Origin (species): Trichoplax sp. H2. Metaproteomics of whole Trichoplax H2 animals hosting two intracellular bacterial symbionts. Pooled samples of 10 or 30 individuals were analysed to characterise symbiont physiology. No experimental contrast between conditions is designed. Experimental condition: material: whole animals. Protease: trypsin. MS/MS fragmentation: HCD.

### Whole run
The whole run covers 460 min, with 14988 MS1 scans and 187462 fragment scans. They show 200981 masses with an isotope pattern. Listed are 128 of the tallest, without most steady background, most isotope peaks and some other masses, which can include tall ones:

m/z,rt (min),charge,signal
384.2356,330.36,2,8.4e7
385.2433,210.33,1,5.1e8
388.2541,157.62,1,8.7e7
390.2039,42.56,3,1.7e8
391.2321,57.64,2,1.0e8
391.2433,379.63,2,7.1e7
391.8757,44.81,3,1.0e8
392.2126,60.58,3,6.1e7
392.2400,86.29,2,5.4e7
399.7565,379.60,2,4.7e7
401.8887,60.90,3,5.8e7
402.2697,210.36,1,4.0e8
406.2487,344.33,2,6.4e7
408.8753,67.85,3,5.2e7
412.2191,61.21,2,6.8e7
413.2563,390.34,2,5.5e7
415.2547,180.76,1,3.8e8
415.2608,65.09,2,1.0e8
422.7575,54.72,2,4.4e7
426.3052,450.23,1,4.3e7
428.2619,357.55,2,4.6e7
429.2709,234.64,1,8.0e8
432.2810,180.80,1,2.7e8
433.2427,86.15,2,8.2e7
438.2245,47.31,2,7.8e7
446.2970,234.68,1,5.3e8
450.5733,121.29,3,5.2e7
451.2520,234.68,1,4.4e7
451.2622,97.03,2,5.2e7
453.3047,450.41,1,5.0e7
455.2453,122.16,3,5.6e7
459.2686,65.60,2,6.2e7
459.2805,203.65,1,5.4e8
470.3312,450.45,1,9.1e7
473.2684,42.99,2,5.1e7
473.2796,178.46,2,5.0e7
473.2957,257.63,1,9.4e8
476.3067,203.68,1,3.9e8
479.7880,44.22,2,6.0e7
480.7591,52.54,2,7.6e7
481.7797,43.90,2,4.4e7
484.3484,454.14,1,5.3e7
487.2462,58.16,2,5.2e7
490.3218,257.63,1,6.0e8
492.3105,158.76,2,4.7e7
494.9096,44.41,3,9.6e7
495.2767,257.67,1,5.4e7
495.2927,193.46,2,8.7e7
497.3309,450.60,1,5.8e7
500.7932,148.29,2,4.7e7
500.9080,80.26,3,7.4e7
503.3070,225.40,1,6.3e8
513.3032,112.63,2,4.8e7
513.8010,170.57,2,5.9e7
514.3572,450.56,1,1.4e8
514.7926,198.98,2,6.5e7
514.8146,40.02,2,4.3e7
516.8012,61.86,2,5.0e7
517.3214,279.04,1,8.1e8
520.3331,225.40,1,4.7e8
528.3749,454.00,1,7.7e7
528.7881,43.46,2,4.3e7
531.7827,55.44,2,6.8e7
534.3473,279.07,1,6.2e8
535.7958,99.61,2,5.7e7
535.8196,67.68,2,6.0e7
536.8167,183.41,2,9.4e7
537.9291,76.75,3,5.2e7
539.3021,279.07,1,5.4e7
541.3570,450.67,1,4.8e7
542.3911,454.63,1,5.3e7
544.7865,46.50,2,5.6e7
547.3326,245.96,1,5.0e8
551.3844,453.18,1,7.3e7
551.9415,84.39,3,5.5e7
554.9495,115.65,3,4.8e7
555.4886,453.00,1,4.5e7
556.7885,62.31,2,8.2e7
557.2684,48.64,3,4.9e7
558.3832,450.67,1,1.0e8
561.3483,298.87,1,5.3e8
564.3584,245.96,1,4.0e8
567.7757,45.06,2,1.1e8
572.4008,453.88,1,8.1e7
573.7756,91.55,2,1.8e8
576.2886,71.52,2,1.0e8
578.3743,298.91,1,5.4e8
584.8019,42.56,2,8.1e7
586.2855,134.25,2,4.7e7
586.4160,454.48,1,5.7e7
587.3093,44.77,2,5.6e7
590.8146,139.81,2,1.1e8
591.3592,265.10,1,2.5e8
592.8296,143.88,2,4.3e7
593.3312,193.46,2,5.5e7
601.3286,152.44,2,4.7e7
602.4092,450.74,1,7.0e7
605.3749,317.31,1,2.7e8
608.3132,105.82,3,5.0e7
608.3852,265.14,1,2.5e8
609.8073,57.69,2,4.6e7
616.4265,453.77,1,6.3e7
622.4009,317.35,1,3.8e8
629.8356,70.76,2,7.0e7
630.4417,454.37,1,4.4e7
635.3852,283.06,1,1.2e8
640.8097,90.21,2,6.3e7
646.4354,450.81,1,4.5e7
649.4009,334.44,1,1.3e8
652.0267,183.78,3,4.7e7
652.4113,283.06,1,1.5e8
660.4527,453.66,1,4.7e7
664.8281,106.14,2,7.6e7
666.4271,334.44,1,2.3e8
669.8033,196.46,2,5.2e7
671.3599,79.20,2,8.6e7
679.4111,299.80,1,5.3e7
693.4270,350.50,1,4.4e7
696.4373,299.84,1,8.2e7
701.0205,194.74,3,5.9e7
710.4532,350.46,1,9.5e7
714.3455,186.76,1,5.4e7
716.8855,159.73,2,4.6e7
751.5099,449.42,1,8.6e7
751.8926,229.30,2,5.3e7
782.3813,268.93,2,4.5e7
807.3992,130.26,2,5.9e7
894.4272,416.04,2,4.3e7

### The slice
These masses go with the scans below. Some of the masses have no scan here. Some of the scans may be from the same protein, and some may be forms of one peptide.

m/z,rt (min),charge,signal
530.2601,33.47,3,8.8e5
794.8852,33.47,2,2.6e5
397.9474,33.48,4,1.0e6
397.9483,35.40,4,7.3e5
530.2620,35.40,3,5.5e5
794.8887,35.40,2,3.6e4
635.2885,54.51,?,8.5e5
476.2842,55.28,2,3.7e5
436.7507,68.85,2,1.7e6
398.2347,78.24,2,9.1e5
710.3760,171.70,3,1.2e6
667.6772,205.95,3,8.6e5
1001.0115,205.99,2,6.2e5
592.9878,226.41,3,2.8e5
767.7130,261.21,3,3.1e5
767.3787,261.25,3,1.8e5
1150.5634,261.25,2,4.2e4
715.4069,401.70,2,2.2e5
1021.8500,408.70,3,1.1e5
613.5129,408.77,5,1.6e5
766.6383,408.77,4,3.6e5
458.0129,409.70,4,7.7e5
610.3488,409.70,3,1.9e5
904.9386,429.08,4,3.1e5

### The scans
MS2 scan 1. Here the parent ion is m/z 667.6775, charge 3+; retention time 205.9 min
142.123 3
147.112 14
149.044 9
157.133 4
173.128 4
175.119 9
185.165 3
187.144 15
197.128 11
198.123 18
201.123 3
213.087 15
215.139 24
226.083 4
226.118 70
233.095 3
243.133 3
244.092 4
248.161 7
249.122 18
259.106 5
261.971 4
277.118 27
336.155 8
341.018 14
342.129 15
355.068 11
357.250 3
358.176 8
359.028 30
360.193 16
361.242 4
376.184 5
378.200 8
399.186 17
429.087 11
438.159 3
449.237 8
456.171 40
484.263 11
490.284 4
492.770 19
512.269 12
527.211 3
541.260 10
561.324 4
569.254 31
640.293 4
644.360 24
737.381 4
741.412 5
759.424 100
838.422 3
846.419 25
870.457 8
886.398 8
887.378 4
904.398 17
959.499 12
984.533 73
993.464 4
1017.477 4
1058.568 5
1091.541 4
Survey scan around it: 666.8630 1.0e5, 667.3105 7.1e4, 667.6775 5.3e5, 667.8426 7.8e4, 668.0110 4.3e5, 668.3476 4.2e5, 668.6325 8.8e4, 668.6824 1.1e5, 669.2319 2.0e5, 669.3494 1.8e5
Annotation: y1 = 147.112 | a2 = 187.144 | b2-H2O = 197.128 | int. PQ-CO = 198.123 | int. PD = 213.087 | b2 = 215.139 | int. EN-H2O = 226.083 | int. PQ = 226.118 | int. EI = 243.133 | int. EN = 244.092 | y2 = 248.161 | int. TYA = 336.155 | int. PDE = 342.129 | b3-H2O = 360.193 | y3 = 361.242 | b3 = 378.200 | int. PTAE = 399.186 | b4 = 449.237 | int. PDEN = 456.171 | y9-NH3(2+) = 484.263 | y4 = 490.284 | y9(2+) = 492.770 | int. PTAEI = 512.269 | y5 = 561.324 | int. PDENI = 569.254 | y6-H2O = 644.360 | y7-H2O = 741.412 | y7 = 759.424 | y8-NH3 = 870.457 | b8-H2O = 886.398 | b8-NH3 = 887.378 | b8 = 904.398 | y9 = 984.533 | b9 = 1017.477
Rank 1: ITYAPDENIPQPTAEITK (confidence 0.99)

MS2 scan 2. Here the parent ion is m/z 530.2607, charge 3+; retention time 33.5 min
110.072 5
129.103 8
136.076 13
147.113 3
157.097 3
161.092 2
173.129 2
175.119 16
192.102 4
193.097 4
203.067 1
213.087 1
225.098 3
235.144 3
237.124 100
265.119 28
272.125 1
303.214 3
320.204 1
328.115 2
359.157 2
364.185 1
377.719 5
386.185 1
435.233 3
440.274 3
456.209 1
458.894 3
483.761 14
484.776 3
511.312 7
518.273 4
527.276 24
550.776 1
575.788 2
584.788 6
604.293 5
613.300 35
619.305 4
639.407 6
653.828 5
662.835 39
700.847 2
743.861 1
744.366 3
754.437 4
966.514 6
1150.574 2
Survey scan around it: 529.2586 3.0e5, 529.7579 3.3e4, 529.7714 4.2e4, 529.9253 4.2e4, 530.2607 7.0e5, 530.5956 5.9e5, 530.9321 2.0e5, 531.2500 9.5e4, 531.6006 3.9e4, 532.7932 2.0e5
Annotation: immonium H = 110.072 | int. VG-CO = 129.103 | immonium Y = 136.076 | int. VG = 157.097 | y1 = 175.119 | int. DS = 203.067 | int. PD = 213.087 | a2 = 237.124 | b2 = 265.119 | int. VGD = 272.125 | y2 = 303.214 | y5(2+) = 320.204 | int. PDD = 328.115 | int. DDK = 359.157 | b3 = 364.185 | y6(2+) = 377.719 | y7(2+) = 435.233 | y3 = 440.274 | int. PDDK = 456.209 | y8(2+) = 483.761 | y4 = 511.312 | y9-H2O(2+) = 518.273 | y9(2+) = 527.276 | y10-H2O(2+) = 575.788 | y10(2+) = 584.788 | y11-H2O(2+) = 604.293 | y11(2+) = 613.300 | y5 = 639.407 | y12-H2O(2+) = 653.828 | y12(2+) = 662.835 | y13(2+) = 744.366 | y6 = 754.437 | y8 = 966.514
Rank 1: TYVGDSPDDKAHKR (confidence 0.99)

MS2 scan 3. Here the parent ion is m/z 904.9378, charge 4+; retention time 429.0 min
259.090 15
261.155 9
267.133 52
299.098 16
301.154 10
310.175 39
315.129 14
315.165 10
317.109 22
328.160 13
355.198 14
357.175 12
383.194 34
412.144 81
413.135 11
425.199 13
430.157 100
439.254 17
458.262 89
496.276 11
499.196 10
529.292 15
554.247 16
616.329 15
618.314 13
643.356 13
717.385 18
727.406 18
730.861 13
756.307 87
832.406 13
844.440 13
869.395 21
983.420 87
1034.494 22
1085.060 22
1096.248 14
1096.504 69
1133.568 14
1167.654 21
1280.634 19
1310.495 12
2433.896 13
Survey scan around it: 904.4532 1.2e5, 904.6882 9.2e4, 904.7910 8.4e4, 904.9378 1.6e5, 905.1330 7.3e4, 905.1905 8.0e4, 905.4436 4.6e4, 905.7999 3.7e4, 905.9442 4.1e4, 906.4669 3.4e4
Annotation: y2 = 310.175 | int. NIS = 315.165 | int. VNN = 328.160 | int. LQD = 357.175 | y3 = 425.199 | y4 = 554.247 | b6 = 618.314 | b7 = 717.385 | y6 = 756.307 | b8 = 832.406 | y7 = 869.395 | y8 = 983.420 | b10 = 1034.494 | y9 = 1096.504 | b11 = 1133.568 | y11 = 1280.634
Rank 1: VVGSQFVDAMVNNVLQDFNQEALLNISDEDYK selected as M+2 (confidence 0.65); else VVGSQFVDAMVNNVLQDFN(+0.98)QEALLNISDEDYK selected as M+1 (confidence 0.15)

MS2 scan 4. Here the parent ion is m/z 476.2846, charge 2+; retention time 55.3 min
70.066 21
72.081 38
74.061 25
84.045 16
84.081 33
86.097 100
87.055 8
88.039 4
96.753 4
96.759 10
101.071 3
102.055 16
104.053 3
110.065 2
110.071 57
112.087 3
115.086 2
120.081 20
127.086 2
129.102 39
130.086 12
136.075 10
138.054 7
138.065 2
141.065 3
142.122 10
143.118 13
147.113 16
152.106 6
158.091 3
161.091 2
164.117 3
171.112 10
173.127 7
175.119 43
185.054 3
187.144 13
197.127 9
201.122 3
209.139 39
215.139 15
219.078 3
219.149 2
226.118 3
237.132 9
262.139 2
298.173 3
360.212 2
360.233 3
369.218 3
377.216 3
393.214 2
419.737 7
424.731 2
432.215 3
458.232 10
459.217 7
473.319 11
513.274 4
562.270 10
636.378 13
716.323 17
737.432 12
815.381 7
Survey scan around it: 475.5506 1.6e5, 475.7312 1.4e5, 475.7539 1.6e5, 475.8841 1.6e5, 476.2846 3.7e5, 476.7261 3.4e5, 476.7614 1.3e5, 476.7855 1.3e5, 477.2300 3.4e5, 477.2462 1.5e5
Annotation: immonium T = 74.061 | immonium K-NH3 = 84.081 | immonium L/I = 86.097 | immonium R-NH3 = 112.087 | immonium Y = 136.075 | y1-NH3 = 158.091 | y1 = 175.119 | a2 = 187.144 | b2-H2O = 197.127 | b2 = 215.139 | b3-H2O = 298.173 | y6-H2O(2+) = 360.212 | y3 = 360.233 | y6(2+) = 369.218 | y7(2+) = 419.737 | y4 = 473.319 | y5 = 636.378 | y6 = 737.432
Rank 1: LTTYLGKR (confidence 0.99)

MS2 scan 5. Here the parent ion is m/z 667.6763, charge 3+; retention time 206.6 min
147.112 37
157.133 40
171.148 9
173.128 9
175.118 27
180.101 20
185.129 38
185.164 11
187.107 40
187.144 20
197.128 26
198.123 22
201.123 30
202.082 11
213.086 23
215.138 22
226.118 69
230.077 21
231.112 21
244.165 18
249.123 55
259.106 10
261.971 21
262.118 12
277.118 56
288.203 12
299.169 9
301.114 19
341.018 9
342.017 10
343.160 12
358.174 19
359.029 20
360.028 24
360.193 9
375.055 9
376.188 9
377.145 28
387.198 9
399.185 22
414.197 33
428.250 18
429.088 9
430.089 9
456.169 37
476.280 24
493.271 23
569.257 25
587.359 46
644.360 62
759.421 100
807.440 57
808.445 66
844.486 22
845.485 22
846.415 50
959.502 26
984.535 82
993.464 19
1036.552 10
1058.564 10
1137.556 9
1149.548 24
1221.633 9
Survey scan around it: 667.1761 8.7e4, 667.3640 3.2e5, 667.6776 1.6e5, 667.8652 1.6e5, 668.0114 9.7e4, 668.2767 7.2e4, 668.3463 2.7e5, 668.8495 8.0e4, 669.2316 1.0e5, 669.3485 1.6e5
Same precursor as scan 1. Shared peaks include scan 1's b2, y1, y7 and y9.
Annotation: y1 = 147.112 | a2 = 187.144 | b2-H2O = 197.128 | b2 = 215.138 | b3-H2O = 360.193 | int. PTAE = 399.185 | int. PDENI = 569.257 | y6-H2O = 644.360 | y7 = 759.421 | y9 = 984.535
Rank 1: ITYAPDENIPQPTAEITK (confidence 0.60)
Likely interfering peptide: IANDIGYPVMIK (2+, m/z 667.36): b2 = 185.129 | b3 = 299.169 | b4 = 414.197 | y5 = 587.359 | y7 = 807.440

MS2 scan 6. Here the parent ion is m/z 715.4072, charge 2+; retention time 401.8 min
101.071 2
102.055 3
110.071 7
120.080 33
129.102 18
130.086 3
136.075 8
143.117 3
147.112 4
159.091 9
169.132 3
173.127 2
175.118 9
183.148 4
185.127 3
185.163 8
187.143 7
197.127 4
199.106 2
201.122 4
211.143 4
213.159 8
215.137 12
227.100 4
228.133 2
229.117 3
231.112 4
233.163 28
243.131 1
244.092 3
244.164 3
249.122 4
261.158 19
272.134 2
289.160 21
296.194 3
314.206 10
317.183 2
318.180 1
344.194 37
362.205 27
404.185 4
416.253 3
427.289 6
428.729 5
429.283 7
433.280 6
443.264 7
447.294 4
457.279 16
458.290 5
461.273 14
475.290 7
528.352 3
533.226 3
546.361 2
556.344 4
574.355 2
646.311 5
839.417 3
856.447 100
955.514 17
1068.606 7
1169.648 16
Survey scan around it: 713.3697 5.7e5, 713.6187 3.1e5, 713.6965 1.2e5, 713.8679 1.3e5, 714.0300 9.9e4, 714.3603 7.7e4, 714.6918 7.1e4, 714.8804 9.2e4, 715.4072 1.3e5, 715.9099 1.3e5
Annotation: immonium E = 102.055 | immonium F = 120.080 | int. VP-CO = 169.132 | y1 = 175.118 | int. PL-CO = 183.148 | int. LV-CO = 185.163 | int. TL-CO = 187.143 | int. VP = 197.127 | int. PL = 211.143 | int. LV = 213.159 | int. TL = 215.137 | int. FT-H2O = 231.112 | a2 = 233.163 | int. LE = 243.131 | int. FT = 249.122 | b2 = 261.158 | y2-NH3 = 272.134 | y2 = 289.160 | int. TLV-H2O = 296.194 | int. TLV = 314.206 | b3-H2O = 344.194 | b3 = 362.205 | y3 = 404.185 | y7(2+) = 428.729 | a4 = 447.294 | b4-H2O = 457.279 | int. FTLV = 461.273 | b4 = 475.290 | y4 = 533.226 | a5 = 546.361 | b5-H2O = 556.344 | b5 = 574.355 | y5 = 646.311 | y7-NH3 = 839.417 | y7 = 856.447 | y8 = 955.514 | y9 = 1068.606 | y10 = 1169.648
Rank 1: IFTLVPLLEDNR (confidence 0.99)

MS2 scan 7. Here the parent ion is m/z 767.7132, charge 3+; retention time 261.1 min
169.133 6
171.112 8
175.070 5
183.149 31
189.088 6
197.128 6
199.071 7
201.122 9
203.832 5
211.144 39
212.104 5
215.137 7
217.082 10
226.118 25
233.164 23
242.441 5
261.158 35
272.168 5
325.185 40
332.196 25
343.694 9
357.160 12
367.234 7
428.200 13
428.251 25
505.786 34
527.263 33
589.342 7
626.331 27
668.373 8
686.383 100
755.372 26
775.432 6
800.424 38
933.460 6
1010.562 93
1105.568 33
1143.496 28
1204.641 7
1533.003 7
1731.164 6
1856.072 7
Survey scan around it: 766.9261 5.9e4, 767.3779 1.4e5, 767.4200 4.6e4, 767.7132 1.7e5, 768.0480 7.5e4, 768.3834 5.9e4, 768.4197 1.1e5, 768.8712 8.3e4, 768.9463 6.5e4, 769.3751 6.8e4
Annotation: int. PV-CO = 169.133 | int. VA = 171.112 | int. PL-CO = 183.149 | int. ES-CO = 189.088 | int. PV = 197.128 | int. ES-H2O = 199.071 | int. PL = 211.144 | int. NP = 212.104 | int. TL = 215.137 | int. ES = 217.082 | y2 = 261.158 | int. PLN = 325.185 | y7(2+) = 343.694 | b3 = 357.160 | int. PVAV = 367.234 | b4 = 428.200 | y10(2+) = 505.786 | b5 = 527.263 | b6 = 626.331 | y7-H2O = 668.373 | y7 = 686.383 | b7 = 755.372 | y8 = 800.424 | y10 = 1010.562 | b11 = 1143.496
Rank 1: C(+57.02)PVAVVESEDGFPLNPGGTLNK selected as M+1 (confidence 0.90)

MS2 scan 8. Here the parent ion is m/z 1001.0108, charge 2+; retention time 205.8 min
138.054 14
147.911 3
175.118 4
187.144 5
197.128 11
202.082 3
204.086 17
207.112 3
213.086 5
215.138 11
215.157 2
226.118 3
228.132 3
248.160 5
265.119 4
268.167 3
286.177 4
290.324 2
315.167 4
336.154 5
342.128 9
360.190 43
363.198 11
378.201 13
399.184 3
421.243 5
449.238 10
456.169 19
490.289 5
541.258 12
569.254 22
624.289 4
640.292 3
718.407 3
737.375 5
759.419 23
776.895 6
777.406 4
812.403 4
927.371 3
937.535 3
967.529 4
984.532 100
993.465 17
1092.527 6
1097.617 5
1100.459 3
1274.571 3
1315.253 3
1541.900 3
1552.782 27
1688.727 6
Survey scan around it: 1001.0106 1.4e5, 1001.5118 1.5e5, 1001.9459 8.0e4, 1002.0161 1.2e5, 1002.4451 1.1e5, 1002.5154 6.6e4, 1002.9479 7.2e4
Same neutral mass as scan 1, at another charge and at about the same time. The peaks in common include that scan's b2, b3, b4, y2, y4, y7 and y9.
Annotation: a2 = 187.144 | b2-H2O = 197.128 | int. PD = 213.086 | b2 = 215.138 | int. PQ = 226.118 | int. NI = 228.132 | y2 = 248.160 | int. TY = 265.119 | int. TYA = 336.154 | int. PDE = 342.128 | b3-H2O = 360.190 | b3 = 378.201 | int. PTAE = 399.184 | a4 = 421.243 | b4 = 449.238 | int. PDEN = 456.169 | y4 = 490.289 | int. PDENI = 569.254 | y7 = 759.419 | y14(2+) = 776.895 | y9 = 984.532 | y10 = 1097.617 | y14 = 1552.782
Rank 1: ITYAPDENIPQPTAEITK (confidence 0.90)
Likely interfering peptide: NSIGTDC(+57.02)YVC(+57.02)DEIITSR (2+, m/z 1001.94): y1 = 175.118 | b2 = 202.082 | b3 = 315.167 | y3 = 363.198 | y6 = 718.407 | y8 = 993.465 | y9 = 1092.527 | y14 = 1688.727

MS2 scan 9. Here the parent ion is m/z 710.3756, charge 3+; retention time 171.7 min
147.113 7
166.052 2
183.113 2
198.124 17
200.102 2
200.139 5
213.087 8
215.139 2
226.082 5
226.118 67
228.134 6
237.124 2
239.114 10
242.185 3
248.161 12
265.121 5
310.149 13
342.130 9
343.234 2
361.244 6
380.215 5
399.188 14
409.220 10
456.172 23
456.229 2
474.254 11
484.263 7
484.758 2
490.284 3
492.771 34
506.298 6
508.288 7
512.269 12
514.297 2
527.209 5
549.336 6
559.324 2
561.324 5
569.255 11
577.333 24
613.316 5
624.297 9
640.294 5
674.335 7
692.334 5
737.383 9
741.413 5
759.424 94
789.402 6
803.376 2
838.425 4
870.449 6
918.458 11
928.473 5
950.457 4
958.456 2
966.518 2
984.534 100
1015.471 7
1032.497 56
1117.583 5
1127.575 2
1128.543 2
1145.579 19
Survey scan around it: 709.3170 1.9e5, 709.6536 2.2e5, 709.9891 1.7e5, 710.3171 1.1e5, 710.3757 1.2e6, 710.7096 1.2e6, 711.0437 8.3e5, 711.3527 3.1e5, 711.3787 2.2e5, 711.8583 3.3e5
Compared with scan 1, this peptide measures about 128.09 Da heavier. Recurring here: that scan's y1, y2, y3, y4, y5, y7, y9 and y9(2+). Shifted by that mass: scan 1's b2 to 343.234 (b3 here), b3 to 506.298 (b4 here), b4 to 577.333 (b5 here), b8 to 1032.497 (b9 here), b9 to 1145.579 (b10 here).
Annotation: y1 = 147.113 | int. PQ-CO = 198.124 | int. NI-CO = 200.139 | int. PD = 213.087 | int. IT = 215.139 | int. PQ = 226.118 | int. NI = 228.134 | b2 = 242.185 | y2 = 248.161 | int. PDE = 342.130 | b3 = 343.234 | y3 = 361.244 | y7(2+) = 380.215 | int. PTAE = 399.188 | int. PDEN = 456.172 | y4 = 490.284 | y9(2+) = 492.771 | b4 = 506.298 | int. PTAEI = 512.269 | a5 = 549.336 | b5-H2O = 559.324 | y5 = 561.324 | int. PDENI = 569.255 | b5 = 577.333 | int. PTAEIT = 613.316 | int. PQPTAE = 624.297 | y7-H2O = 741.413 | y7 = 759.424 | y8-NH3 = 870.449 | b8 = 918.458 | y9-H2O = 966.518 | y9 = 984.534 | b9-NH3 = 1015.471 | b9 = 1032.497 | a10 = 1117.583 | b10-H2O = 1127.575 | b10 = 1145.579
Rank 1: KITYAPDENIPQPTAEITK (confidence 0.99)

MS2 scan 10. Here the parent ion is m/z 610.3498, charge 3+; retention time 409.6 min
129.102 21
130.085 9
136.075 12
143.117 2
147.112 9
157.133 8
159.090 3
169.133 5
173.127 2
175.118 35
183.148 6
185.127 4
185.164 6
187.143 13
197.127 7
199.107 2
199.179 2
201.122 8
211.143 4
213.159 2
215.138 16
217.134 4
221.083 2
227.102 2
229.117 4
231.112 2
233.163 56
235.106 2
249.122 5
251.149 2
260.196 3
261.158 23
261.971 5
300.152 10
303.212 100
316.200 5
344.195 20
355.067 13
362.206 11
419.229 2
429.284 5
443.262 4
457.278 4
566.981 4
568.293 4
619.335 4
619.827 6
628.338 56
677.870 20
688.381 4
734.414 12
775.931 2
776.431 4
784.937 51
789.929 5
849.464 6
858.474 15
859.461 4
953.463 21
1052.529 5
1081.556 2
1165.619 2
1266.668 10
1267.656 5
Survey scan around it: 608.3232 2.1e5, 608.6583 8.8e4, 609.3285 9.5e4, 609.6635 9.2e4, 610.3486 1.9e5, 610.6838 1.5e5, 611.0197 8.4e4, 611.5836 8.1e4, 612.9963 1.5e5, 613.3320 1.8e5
Against scan 6, this peptide measures about 399.23 Da heavier. Shared peaks include that scan's b2, b3 and y1. Moved by the same mass, divided by the ion's charge: that scan's y2 to 688.381 (y5 here), y7(2+) to 628.338 (y10(2+) here).
Annotation: int. VP-CO = 169.133 | y1 = 175.118 | int. PL-CO = 183.148 | int. LV-CO = 185.164 | int. TL-CO = 187.143 | int. VP = 197.127 | int. PL = 211.143 | int. LV = 213.159 | int. TL = 215.138 | int. FT-H2O = 231.112 | a2 = 233.163 | int. FT = 249.122 | b2 = 261.158 | y2 = 303.212 | b3-H2O = 344.195 | b3 = 362.206 | b4-H2O = 457.278 | int. PLLED = 568.293 | y10-H2O(2+) = 619.335 | y10-NH3(2+) = 619.827 | y10(2+) = 628.338 | y11(2+) = 677.870 | y5 = 688.381 | y12(2+) = 734.414 | y13-H2O(2+) = 775.931 | y13-NH3(2+) = 776.431 | y13(2+) = 784.937 | y14-H2O(2+) = 849.464 | y14(2+) = 858.474
Rank 1: IFTLVPLLEDNRDKR (confidence 0.99)

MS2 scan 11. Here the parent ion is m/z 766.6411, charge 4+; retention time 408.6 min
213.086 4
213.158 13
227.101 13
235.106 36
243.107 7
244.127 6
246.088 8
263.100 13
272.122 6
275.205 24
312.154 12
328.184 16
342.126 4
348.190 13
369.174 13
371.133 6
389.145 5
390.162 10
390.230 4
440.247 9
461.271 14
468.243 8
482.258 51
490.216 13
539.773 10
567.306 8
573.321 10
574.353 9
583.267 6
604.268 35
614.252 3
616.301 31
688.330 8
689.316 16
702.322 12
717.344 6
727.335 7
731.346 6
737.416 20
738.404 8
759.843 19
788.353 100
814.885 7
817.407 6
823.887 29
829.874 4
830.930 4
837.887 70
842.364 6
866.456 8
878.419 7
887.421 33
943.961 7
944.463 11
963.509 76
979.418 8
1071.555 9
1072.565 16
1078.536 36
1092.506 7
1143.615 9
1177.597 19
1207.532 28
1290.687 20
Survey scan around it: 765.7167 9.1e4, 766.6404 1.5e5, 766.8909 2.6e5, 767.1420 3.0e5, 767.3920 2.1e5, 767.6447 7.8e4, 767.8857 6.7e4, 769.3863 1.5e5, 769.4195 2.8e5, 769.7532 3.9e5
Annotation: int. DP = 213.086 | int. VL = 213.158 | int. PE = 227.101 | a2 = 235.106 | int. DK = 244.127 | b2 = 263.100 | int. VDG = 272.122 | y2 = 275.205 | int. DPV = 312.154 | int. LVD = 328.184 | int. DPE = 342.126 | int. YIA = 348.190 | int. PVDG = 369.174 | int. PEY = 390.162 | y3 = 390.230 | y4 = 461.271 | int. PVDGV = 468.243 | y8(2+) = 482.258 | b8(2+) = 490.216 | y9(2+) = 539.773 | y5 = 574.353 | b10(2+) = 604.268 | b5 = 614.252 | b12(2+) = 702.322 | b6 = 727.335 | y6 = 737.416 | b13(2+) = 759.843 | b14(2+) = 788.353 | y15(2+) = 830.930 | b15(2+) = 837.887 | b7 = 842.364 | y7 = 866.456 | b16-H2O(2+) = 878.419 | b16(2+) = 887.421 | b17(2+) = 943.961 | b17(2+) isotope = 944.463 | y8 = 963.509 | b8 = 979.418 | y9 = 1078.536 | b9 = 1092.506 | y10 = 1177.597 | b10 = 1207.532 | y11 = 1290.687
Rank 1: DFVDHIDHIDPVDGVVLVDPEYIADKK (confidence 0.99)

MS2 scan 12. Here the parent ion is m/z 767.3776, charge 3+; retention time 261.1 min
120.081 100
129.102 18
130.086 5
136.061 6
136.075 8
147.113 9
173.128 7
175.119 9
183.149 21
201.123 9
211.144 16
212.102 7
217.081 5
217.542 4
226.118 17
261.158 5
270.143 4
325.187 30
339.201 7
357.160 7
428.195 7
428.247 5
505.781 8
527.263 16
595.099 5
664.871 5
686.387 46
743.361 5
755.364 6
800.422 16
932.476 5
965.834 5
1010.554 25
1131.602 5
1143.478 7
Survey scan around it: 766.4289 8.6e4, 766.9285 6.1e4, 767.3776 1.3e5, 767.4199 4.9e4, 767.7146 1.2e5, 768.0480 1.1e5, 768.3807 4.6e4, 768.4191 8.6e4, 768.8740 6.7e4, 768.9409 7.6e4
Annotation: immonium F = 120.081 | y1-H2O = 129.102 | y1-NH3 = 130.086 | y1 = 147.113 | int. PL-CO = 183.149 | int. PL = 211.144 | int. NP = 212.102 | int. ES = 217.081 | y2 = 261.158 | int. PLN = 325.187 | b3 = 357.160 | b4 = 428.195 | y10(2+) = 505.781 | b5 = 527.263 | y7 = 686.387 | b7 = 755.364 | y8 = 800.422 | y10 = 1010.554 | b11 = 1143.478
Rank 1: C(+57.02)PVAVVESEDGFPLNPGGTLNK (confidence 0.90)

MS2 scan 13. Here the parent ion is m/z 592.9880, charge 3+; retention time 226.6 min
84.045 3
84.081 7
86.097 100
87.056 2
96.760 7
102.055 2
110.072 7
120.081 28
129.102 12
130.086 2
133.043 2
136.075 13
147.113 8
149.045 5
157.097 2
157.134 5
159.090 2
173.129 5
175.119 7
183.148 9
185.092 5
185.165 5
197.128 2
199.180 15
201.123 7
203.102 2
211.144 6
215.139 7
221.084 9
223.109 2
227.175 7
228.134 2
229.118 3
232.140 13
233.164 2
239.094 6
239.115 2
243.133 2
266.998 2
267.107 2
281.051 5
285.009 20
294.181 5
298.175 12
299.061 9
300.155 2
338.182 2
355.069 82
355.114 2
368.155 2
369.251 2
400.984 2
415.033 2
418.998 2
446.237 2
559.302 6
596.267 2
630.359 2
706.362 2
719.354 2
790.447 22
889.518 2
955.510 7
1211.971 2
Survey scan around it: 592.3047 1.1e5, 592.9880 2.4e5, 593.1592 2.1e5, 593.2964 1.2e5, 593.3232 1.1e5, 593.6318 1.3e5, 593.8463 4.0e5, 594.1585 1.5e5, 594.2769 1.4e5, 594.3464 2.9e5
Annotation: immonium E-H2O = 84.045 | immonium L/I = 86.097 | immonium E = 102.055 | immonium H = 110.072 | y1 = 175.119 | a2 = 199.180 | b2 = 227.175 | y2 = 232.140 | int. DIA = 300.155 | int. THE = 368.155 | y4 = 446.237 | y6 = 630.359 | y13(2+) = 719.354 | y9 = 955.510
Rank 1: ILIDTHEPDIAIVDGR (confidence 0.90)

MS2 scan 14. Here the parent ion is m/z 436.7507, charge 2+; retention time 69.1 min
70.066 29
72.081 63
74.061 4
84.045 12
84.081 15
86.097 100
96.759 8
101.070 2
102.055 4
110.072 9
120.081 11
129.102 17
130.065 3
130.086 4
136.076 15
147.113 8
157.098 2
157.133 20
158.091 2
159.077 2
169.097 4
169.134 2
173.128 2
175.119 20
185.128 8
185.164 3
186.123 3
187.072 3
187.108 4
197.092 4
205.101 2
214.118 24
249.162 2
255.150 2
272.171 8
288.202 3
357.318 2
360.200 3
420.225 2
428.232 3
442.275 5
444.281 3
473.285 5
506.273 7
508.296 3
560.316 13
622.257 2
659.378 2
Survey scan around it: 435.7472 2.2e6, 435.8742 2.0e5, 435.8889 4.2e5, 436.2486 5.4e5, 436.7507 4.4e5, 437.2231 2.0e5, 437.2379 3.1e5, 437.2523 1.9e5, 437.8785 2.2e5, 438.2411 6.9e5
Annotation: immonium V = 72.081 | immonium L/I = 86.097 | int. IA-CO = 157.133 | y1-NH3 = 158.091 | int. VS-H2O = 169.097 | y1 = 175.119 | int. IA = 185.128 | a2 = 186.123 | int. VS = 187.108 | b2-NH3 = 197.092 | b2 = 214.118 | y3 = 360.200 | precursor-NH3(2+) = 428.232 | y4 = 473.285 | y5 = 560.316 | y6 = 659.378
Rank 1: VNVSIANR (confidence 0.99)

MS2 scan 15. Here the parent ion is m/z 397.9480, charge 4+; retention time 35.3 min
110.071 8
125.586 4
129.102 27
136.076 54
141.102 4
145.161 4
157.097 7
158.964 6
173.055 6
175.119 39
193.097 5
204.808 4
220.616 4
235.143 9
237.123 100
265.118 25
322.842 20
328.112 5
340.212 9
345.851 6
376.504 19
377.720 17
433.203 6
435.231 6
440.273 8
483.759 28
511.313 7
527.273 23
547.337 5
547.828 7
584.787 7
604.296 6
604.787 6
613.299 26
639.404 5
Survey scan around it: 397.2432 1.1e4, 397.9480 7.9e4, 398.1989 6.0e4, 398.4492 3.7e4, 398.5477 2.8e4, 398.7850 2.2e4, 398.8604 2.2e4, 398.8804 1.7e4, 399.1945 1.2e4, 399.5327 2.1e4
Same neutral mass as scan 2, in a different charge state, but 2 min later. Recurring here: scan 2's y4, y5, y6(2+), y7(2+), y8(2+), y9(2+), y10(2+) and y11(2+).
Annotation: immonium H = 110.071 | int. VG-CO = 129.102 | immonium Y = 136.076 | int. VG = 157.097 | int. GD = 173.055 | y1 = 175.119 | a2 = 237.123 | b2 = 265.118 | y8(3+) = 322.842 | int. PDD = 328.112 | y6(2+) = 377.720 | y7(2+) = 435.231 | y3 = 440.273 | y8(2+) = 483.759 | y4 = 511.313 | y9(2+) = 527.273 | y10(2+) = 584.787 | y11-H2O(2+) = 604.296 | y11-NH3(2+) = 604.787 | y11(2+) = 613.299 | y5 = 639.404
Rank 1: TYVGDSPDDKAHKR (confidence 0.99)

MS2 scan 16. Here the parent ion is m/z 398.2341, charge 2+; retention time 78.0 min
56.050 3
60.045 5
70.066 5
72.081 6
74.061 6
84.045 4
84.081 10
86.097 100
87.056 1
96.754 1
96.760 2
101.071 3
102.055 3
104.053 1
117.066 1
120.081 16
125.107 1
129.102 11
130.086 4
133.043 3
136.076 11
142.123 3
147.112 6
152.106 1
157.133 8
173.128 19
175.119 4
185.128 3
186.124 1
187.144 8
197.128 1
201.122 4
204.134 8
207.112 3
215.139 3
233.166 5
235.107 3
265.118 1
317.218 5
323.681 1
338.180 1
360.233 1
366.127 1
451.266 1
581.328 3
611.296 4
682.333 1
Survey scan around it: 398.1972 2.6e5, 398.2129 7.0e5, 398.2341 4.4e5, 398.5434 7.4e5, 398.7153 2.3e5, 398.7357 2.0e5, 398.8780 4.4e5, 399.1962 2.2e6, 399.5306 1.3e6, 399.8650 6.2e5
Relative to scan 4, the neutral mass is about 156.10 Da lighter. Recurring here: scan 4's b2. Moved by the same mass: scan 4's y3 to 204.134 (y2 here), y4 to 317.218 (y3 here), y6 to 581.328 (y5 here).
Annotation: immonium T = 74.061 | immonium K-NH3 = 84.081 | immonium L/I = 86.097 | y1-H2O = 129.102 | y1-NH3 = 130.086 | immonium Y = 136.076 | y1 = 147.112 | y2-H2O = 186.124 | a2 = 187.144 | b2-H2O = 197.128 | y2 = 204.134 | b2 = 215.139 | int. TY = 265.118 | y3 = 317.218 | y5 = 581.328
Rank 1: LTTYLGK (confidence 0.90)

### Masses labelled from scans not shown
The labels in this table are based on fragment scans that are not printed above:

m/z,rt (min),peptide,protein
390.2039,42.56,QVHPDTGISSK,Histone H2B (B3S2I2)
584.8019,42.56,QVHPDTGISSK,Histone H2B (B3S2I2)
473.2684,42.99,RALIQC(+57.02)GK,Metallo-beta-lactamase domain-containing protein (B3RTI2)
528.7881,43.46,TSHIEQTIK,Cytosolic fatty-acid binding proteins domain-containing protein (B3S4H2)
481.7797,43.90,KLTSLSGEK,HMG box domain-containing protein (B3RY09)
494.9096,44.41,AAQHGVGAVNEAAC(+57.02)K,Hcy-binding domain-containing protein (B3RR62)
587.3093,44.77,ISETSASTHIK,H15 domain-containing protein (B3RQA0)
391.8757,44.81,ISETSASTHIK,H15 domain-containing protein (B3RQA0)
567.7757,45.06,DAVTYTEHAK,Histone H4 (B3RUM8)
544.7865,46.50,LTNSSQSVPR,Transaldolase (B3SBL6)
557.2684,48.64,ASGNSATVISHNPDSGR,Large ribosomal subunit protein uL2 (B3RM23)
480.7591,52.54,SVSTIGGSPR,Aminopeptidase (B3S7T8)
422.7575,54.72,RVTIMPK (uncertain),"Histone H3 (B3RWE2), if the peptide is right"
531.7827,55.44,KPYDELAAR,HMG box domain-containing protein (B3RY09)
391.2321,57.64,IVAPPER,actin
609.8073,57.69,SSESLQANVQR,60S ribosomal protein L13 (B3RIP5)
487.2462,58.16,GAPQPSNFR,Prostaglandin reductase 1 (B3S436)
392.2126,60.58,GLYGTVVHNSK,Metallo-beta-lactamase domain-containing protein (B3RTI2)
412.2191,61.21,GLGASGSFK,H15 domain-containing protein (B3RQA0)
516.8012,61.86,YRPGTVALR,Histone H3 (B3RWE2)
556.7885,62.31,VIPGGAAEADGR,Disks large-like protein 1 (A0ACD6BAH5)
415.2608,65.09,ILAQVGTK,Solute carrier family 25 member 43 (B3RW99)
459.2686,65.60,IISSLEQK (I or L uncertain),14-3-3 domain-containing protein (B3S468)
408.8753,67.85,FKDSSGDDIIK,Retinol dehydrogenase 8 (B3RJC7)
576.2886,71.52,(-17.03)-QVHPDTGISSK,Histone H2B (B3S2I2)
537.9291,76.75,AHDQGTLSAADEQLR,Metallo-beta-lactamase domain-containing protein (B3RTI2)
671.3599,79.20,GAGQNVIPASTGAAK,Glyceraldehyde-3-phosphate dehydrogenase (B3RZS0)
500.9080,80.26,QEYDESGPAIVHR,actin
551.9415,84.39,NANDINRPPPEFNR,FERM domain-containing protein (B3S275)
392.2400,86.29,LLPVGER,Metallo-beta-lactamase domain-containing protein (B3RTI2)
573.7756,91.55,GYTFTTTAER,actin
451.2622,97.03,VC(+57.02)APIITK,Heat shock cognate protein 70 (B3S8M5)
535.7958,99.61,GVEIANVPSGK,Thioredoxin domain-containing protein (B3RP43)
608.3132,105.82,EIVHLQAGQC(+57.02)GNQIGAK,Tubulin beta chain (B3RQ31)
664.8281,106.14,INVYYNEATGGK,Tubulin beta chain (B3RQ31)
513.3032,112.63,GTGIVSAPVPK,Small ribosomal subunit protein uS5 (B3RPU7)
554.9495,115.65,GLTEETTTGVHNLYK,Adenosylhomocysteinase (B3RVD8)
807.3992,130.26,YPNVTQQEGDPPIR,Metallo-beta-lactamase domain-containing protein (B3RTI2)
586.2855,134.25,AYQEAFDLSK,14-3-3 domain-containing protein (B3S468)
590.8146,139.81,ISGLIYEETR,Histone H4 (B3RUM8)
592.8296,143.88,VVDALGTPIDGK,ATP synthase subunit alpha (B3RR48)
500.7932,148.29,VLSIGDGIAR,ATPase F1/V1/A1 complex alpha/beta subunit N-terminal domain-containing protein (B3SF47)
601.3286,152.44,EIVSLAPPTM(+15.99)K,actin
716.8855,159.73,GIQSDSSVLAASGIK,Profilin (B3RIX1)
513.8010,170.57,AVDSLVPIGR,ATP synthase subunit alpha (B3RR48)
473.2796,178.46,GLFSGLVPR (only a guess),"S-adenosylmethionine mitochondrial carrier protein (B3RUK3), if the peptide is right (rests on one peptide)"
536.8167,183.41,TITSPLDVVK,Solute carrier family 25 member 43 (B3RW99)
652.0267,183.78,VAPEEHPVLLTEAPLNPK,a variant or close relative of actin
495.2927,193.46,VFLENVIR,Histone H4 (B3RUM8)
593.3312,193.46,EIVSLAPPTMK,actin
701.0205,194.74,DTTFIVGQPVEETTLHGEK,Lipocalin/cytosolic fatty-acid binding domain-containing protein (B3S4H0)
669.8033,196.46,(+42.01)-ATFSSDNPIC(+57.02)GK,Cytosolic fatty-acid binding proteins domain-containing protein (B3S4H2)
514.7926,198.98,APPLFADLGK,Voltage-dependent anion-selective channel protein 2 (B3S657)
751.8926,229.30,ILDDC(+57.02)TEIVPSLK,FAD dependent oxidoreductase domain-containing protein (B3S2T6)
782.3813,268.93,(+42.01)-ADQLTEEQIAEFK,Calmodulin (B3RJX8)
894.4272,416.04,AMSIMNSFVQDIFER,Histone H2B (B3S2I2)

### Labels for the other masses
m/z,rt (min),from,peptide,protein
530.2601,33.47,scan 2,TYVGDSPDDKAHKR,Arrestin C-terminal-like domain-containing protein (B3S7M0)
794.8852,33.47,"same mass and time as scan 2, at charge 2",TYVGDSPDDKAHKR,Arrestin C-terminal-like domain-containing protein (B3S7M0)
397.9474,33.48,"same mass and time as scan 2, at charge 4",TYVGDSPDDKAHKR,Arrestin C-terminal-like domain-containing protein (B3S7M0)
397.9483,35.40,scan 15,TYVGDSPDDKAHKR,Arrestin C-terminal-like domain-containing protein (B3S7M0)
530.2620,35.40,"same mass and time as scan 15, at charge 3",TYVGDSPDDKAHKR,Arrestin C-terminal-like domain-containing protein (B3S7M0)
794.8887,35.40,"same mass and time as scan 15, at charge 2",TYVGDSPDDKAHKR,Arrestin C-terminal-like domain-containing protein (B3S7M0)
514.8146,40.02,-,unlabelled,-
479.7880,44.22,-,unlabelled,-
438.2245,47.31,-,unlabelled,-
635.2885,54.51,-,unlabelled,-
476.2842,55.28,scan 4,LTTYLGKR,Arrestin C-terminal-like domain-containing protein (B3S7M0)
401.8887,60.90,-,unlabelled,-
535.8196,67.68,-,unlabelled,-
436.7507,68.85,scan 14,VNVSIANR,Arrestin C-terminal-like domain-containing protein (B3S7M0)
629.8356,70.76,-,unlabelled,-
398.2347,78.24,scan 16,LTTYLGK,Arrestin C-terminal-like domain-containing protein (B3S7M0)
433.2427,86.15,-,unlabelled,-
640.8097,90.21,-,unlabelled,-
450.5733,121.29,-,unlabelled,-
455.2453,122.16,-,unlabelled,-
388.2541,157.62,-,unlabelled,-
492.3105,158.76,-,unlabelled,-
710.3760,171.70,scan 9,KITYAPDENIPQPTAEITK,Arrestin C-terminal-like domain-containing protein (B3S7M0)
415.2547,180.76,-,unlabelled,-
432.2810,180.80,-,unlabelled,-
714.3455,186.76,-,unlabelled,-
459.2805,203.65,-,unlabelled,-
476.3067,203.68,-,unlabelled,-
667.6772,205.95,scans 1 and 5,ITYAPDENIPQPTAEITK,Arrestin C-terminal-like domain-containing protein (B3S7M0)
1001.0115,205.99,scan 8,ITYAPDENIPQPTAEITK,Arrestin C-terminal-like domain-containing protein (B3S7M0)
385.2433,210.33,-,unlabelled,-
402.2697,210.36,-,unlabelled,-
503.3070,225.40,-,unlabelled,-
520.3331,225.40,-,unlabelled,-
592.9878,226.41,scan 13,ILIDTHEPDIAIVDGR,TOG domain-containing protein (B3S1W8)
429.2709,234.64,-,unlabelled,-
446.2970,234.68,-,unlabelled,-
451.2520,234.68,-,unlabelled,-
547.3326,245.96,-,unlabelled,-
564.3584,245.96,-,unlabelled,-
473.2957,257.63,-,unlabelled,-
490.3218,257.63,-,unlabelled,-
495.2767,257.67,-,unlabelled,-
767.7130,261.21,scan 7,C(+57.02)PVAVVESEDGFPLNPGGTLNK selected as M+1,Arrestin C-terminal-like domain-containing protein (B3S7M0)
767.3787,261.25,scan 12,C(+57.02)PVAVVESEDGFPLNPGGTLNK,Arrestin C-terminal-like domain-containing protein (B3S7M0)
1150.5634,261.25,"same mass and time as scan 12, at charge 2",C(+57.02)PVAVVESEDGFPLNPGGTLNK,Arrestin C-terminal-like domain-containing protein (B3S7M0)
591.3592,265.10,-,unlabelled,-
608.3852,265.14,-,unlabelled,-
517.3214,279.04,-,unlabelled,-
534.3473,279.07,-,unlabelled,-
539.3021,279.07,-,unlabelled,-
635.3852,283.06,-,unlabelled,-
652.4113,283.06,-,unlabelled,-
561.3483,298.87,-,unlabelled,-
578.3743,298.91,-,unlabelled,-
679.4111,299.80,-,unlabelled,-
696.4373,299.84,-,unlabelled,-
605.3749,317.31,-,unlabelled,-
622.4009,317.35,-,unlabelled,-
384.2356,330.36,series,"likely a PEG-type polymer or detergent, one of a series 44.026 Da apart in neutral mass",-
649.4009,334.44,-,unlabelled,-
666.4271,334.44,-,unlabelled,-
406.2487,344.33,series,"likely a PEG-type polymer or detergent, one of a series 44.026 Da apart in neutral mass",-
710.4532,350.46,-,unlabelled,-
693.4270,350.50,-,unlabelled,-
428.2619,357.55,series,"likely a PEG-type polymer or detergent, one of a series 44.026 Da apart in neutral mass",-
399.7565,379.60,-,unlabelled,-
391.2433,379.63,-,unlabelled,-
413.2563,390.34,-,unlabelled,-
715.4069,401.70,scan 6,IFTLVPLLEDNR,Arrestin C-terminal-like domain-containing protein (B3S7M0)
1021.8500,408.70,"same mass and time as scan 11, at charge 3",DFVDHIDHIDPVDGVVLVDPEYIADKK,Arrestin C-terminal-like domain-containing protein (B3S7M0)
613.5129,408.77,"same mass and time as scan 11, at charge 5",DFVDHIDHIDPVDGVVLVDPEYIADKK,Arrestin C-terminal-like domain-containing protein (B3S7M0)
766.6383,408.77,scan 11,DFVDHIDHIDPVDGVVLVDPEYIADKK,Arrestin C-terminal-like domain-containing protein (B3S7M0)
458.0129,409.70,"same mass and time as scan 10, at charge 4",IFTLVPLLEDNRDKR,Arrestin C-terminal-like domain-containing protein (B3S7M0)
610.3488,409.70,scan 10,IFTLVPLLEDNRDKR,Arrestin C-terminal-like domain-containing protein (B3S7M0)
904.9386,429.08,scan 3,VVGSQFVDAMVNNVLQDFNQEALLNISDEDYK selected as M+2 (uncertain),"TOG domain-containing protein (B3S1W8), if the peptide is right"
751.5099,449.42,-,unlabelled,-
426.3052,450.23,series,"likely a PEG-type polymer or detergent, one of a series 44.026 Da apart in neutral mass",-
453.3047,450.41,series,"likely a PEG-type polymer or detergent, one of a series 44.026 Da apart in neutral mass",-
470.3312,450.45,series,"likely a PEG-type polymer or detergent, one of a series 44.026 Da apart in neutral mass",-
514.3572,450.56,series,"likely a PEG-type polymer or detergent, one of a series 44.026 Da apart in neutral mass",-
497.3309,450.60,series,"likely a PEG-type polymer or detergent, one of a series 44.026 Da apart in neutral mass",-
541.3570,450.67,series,"likely a PEG-type polymer or detergent, one of a series 44.026 Da apart in neutral mass",-
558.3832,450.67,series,"likely a PEG-type polymer or detergent, one of a series 44.026 Da apart in neutral mass",-
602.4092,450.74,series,"likely a PEG-type polymer or detergent, one of a series 44.026 Da apart in neutral mass",-
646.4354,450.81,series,"likely a PEG-type polymer or detergent, one of a series 44.026 Da apart in neutral mass",-
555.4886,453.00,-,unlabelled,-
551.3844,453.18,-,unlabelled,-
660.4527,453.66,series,"likely a PEG-type polymer or detergent, one of a series 44.026 Da apart in neutral mass",-
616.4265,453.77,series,"likely a PEG-type polymer or detergent, one of a series 44.026 Da apart in neutral mass",-
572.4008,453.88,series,"likely a PEG-type polymer or detergent, one of a series 44.026 Da apart in neutral mass",-
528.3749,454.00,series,"likely a PEG-type polymer or detergent, one of a series 44.026 Da apart in neutral mass",-
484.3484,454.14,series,"likely a PEG-type polymer or detergent, one of a series 44.026 Da apart in neutral mass",-
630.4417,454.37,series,"likely a PEG-type polymer or detergent, one of a series 44.026 Da apart in neutral mass",-
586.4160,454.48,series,"likely a PEG-type polymer or detergent, one of a series 44.026 Da apart in neutral mass",-
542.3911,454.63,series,"likely a PEG-type polymer or detergent, one of a series 44.026 Da apart in neutral mass",-

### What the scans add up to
- Scans 1, 2, 4, 6, 7, 8, 9, 10, 11, 12, 14, 15 and 16: 10 peptides of Arrestin C-terminal-like domain-containing protein (TRIADDRAFT_64255, B3S7M0, Trichoplax adhaerens). These scans cover residues 35-69, 165-178, 187-205, 233-240 and 268-304 of its 443 residues. Scan 5 may belong here too.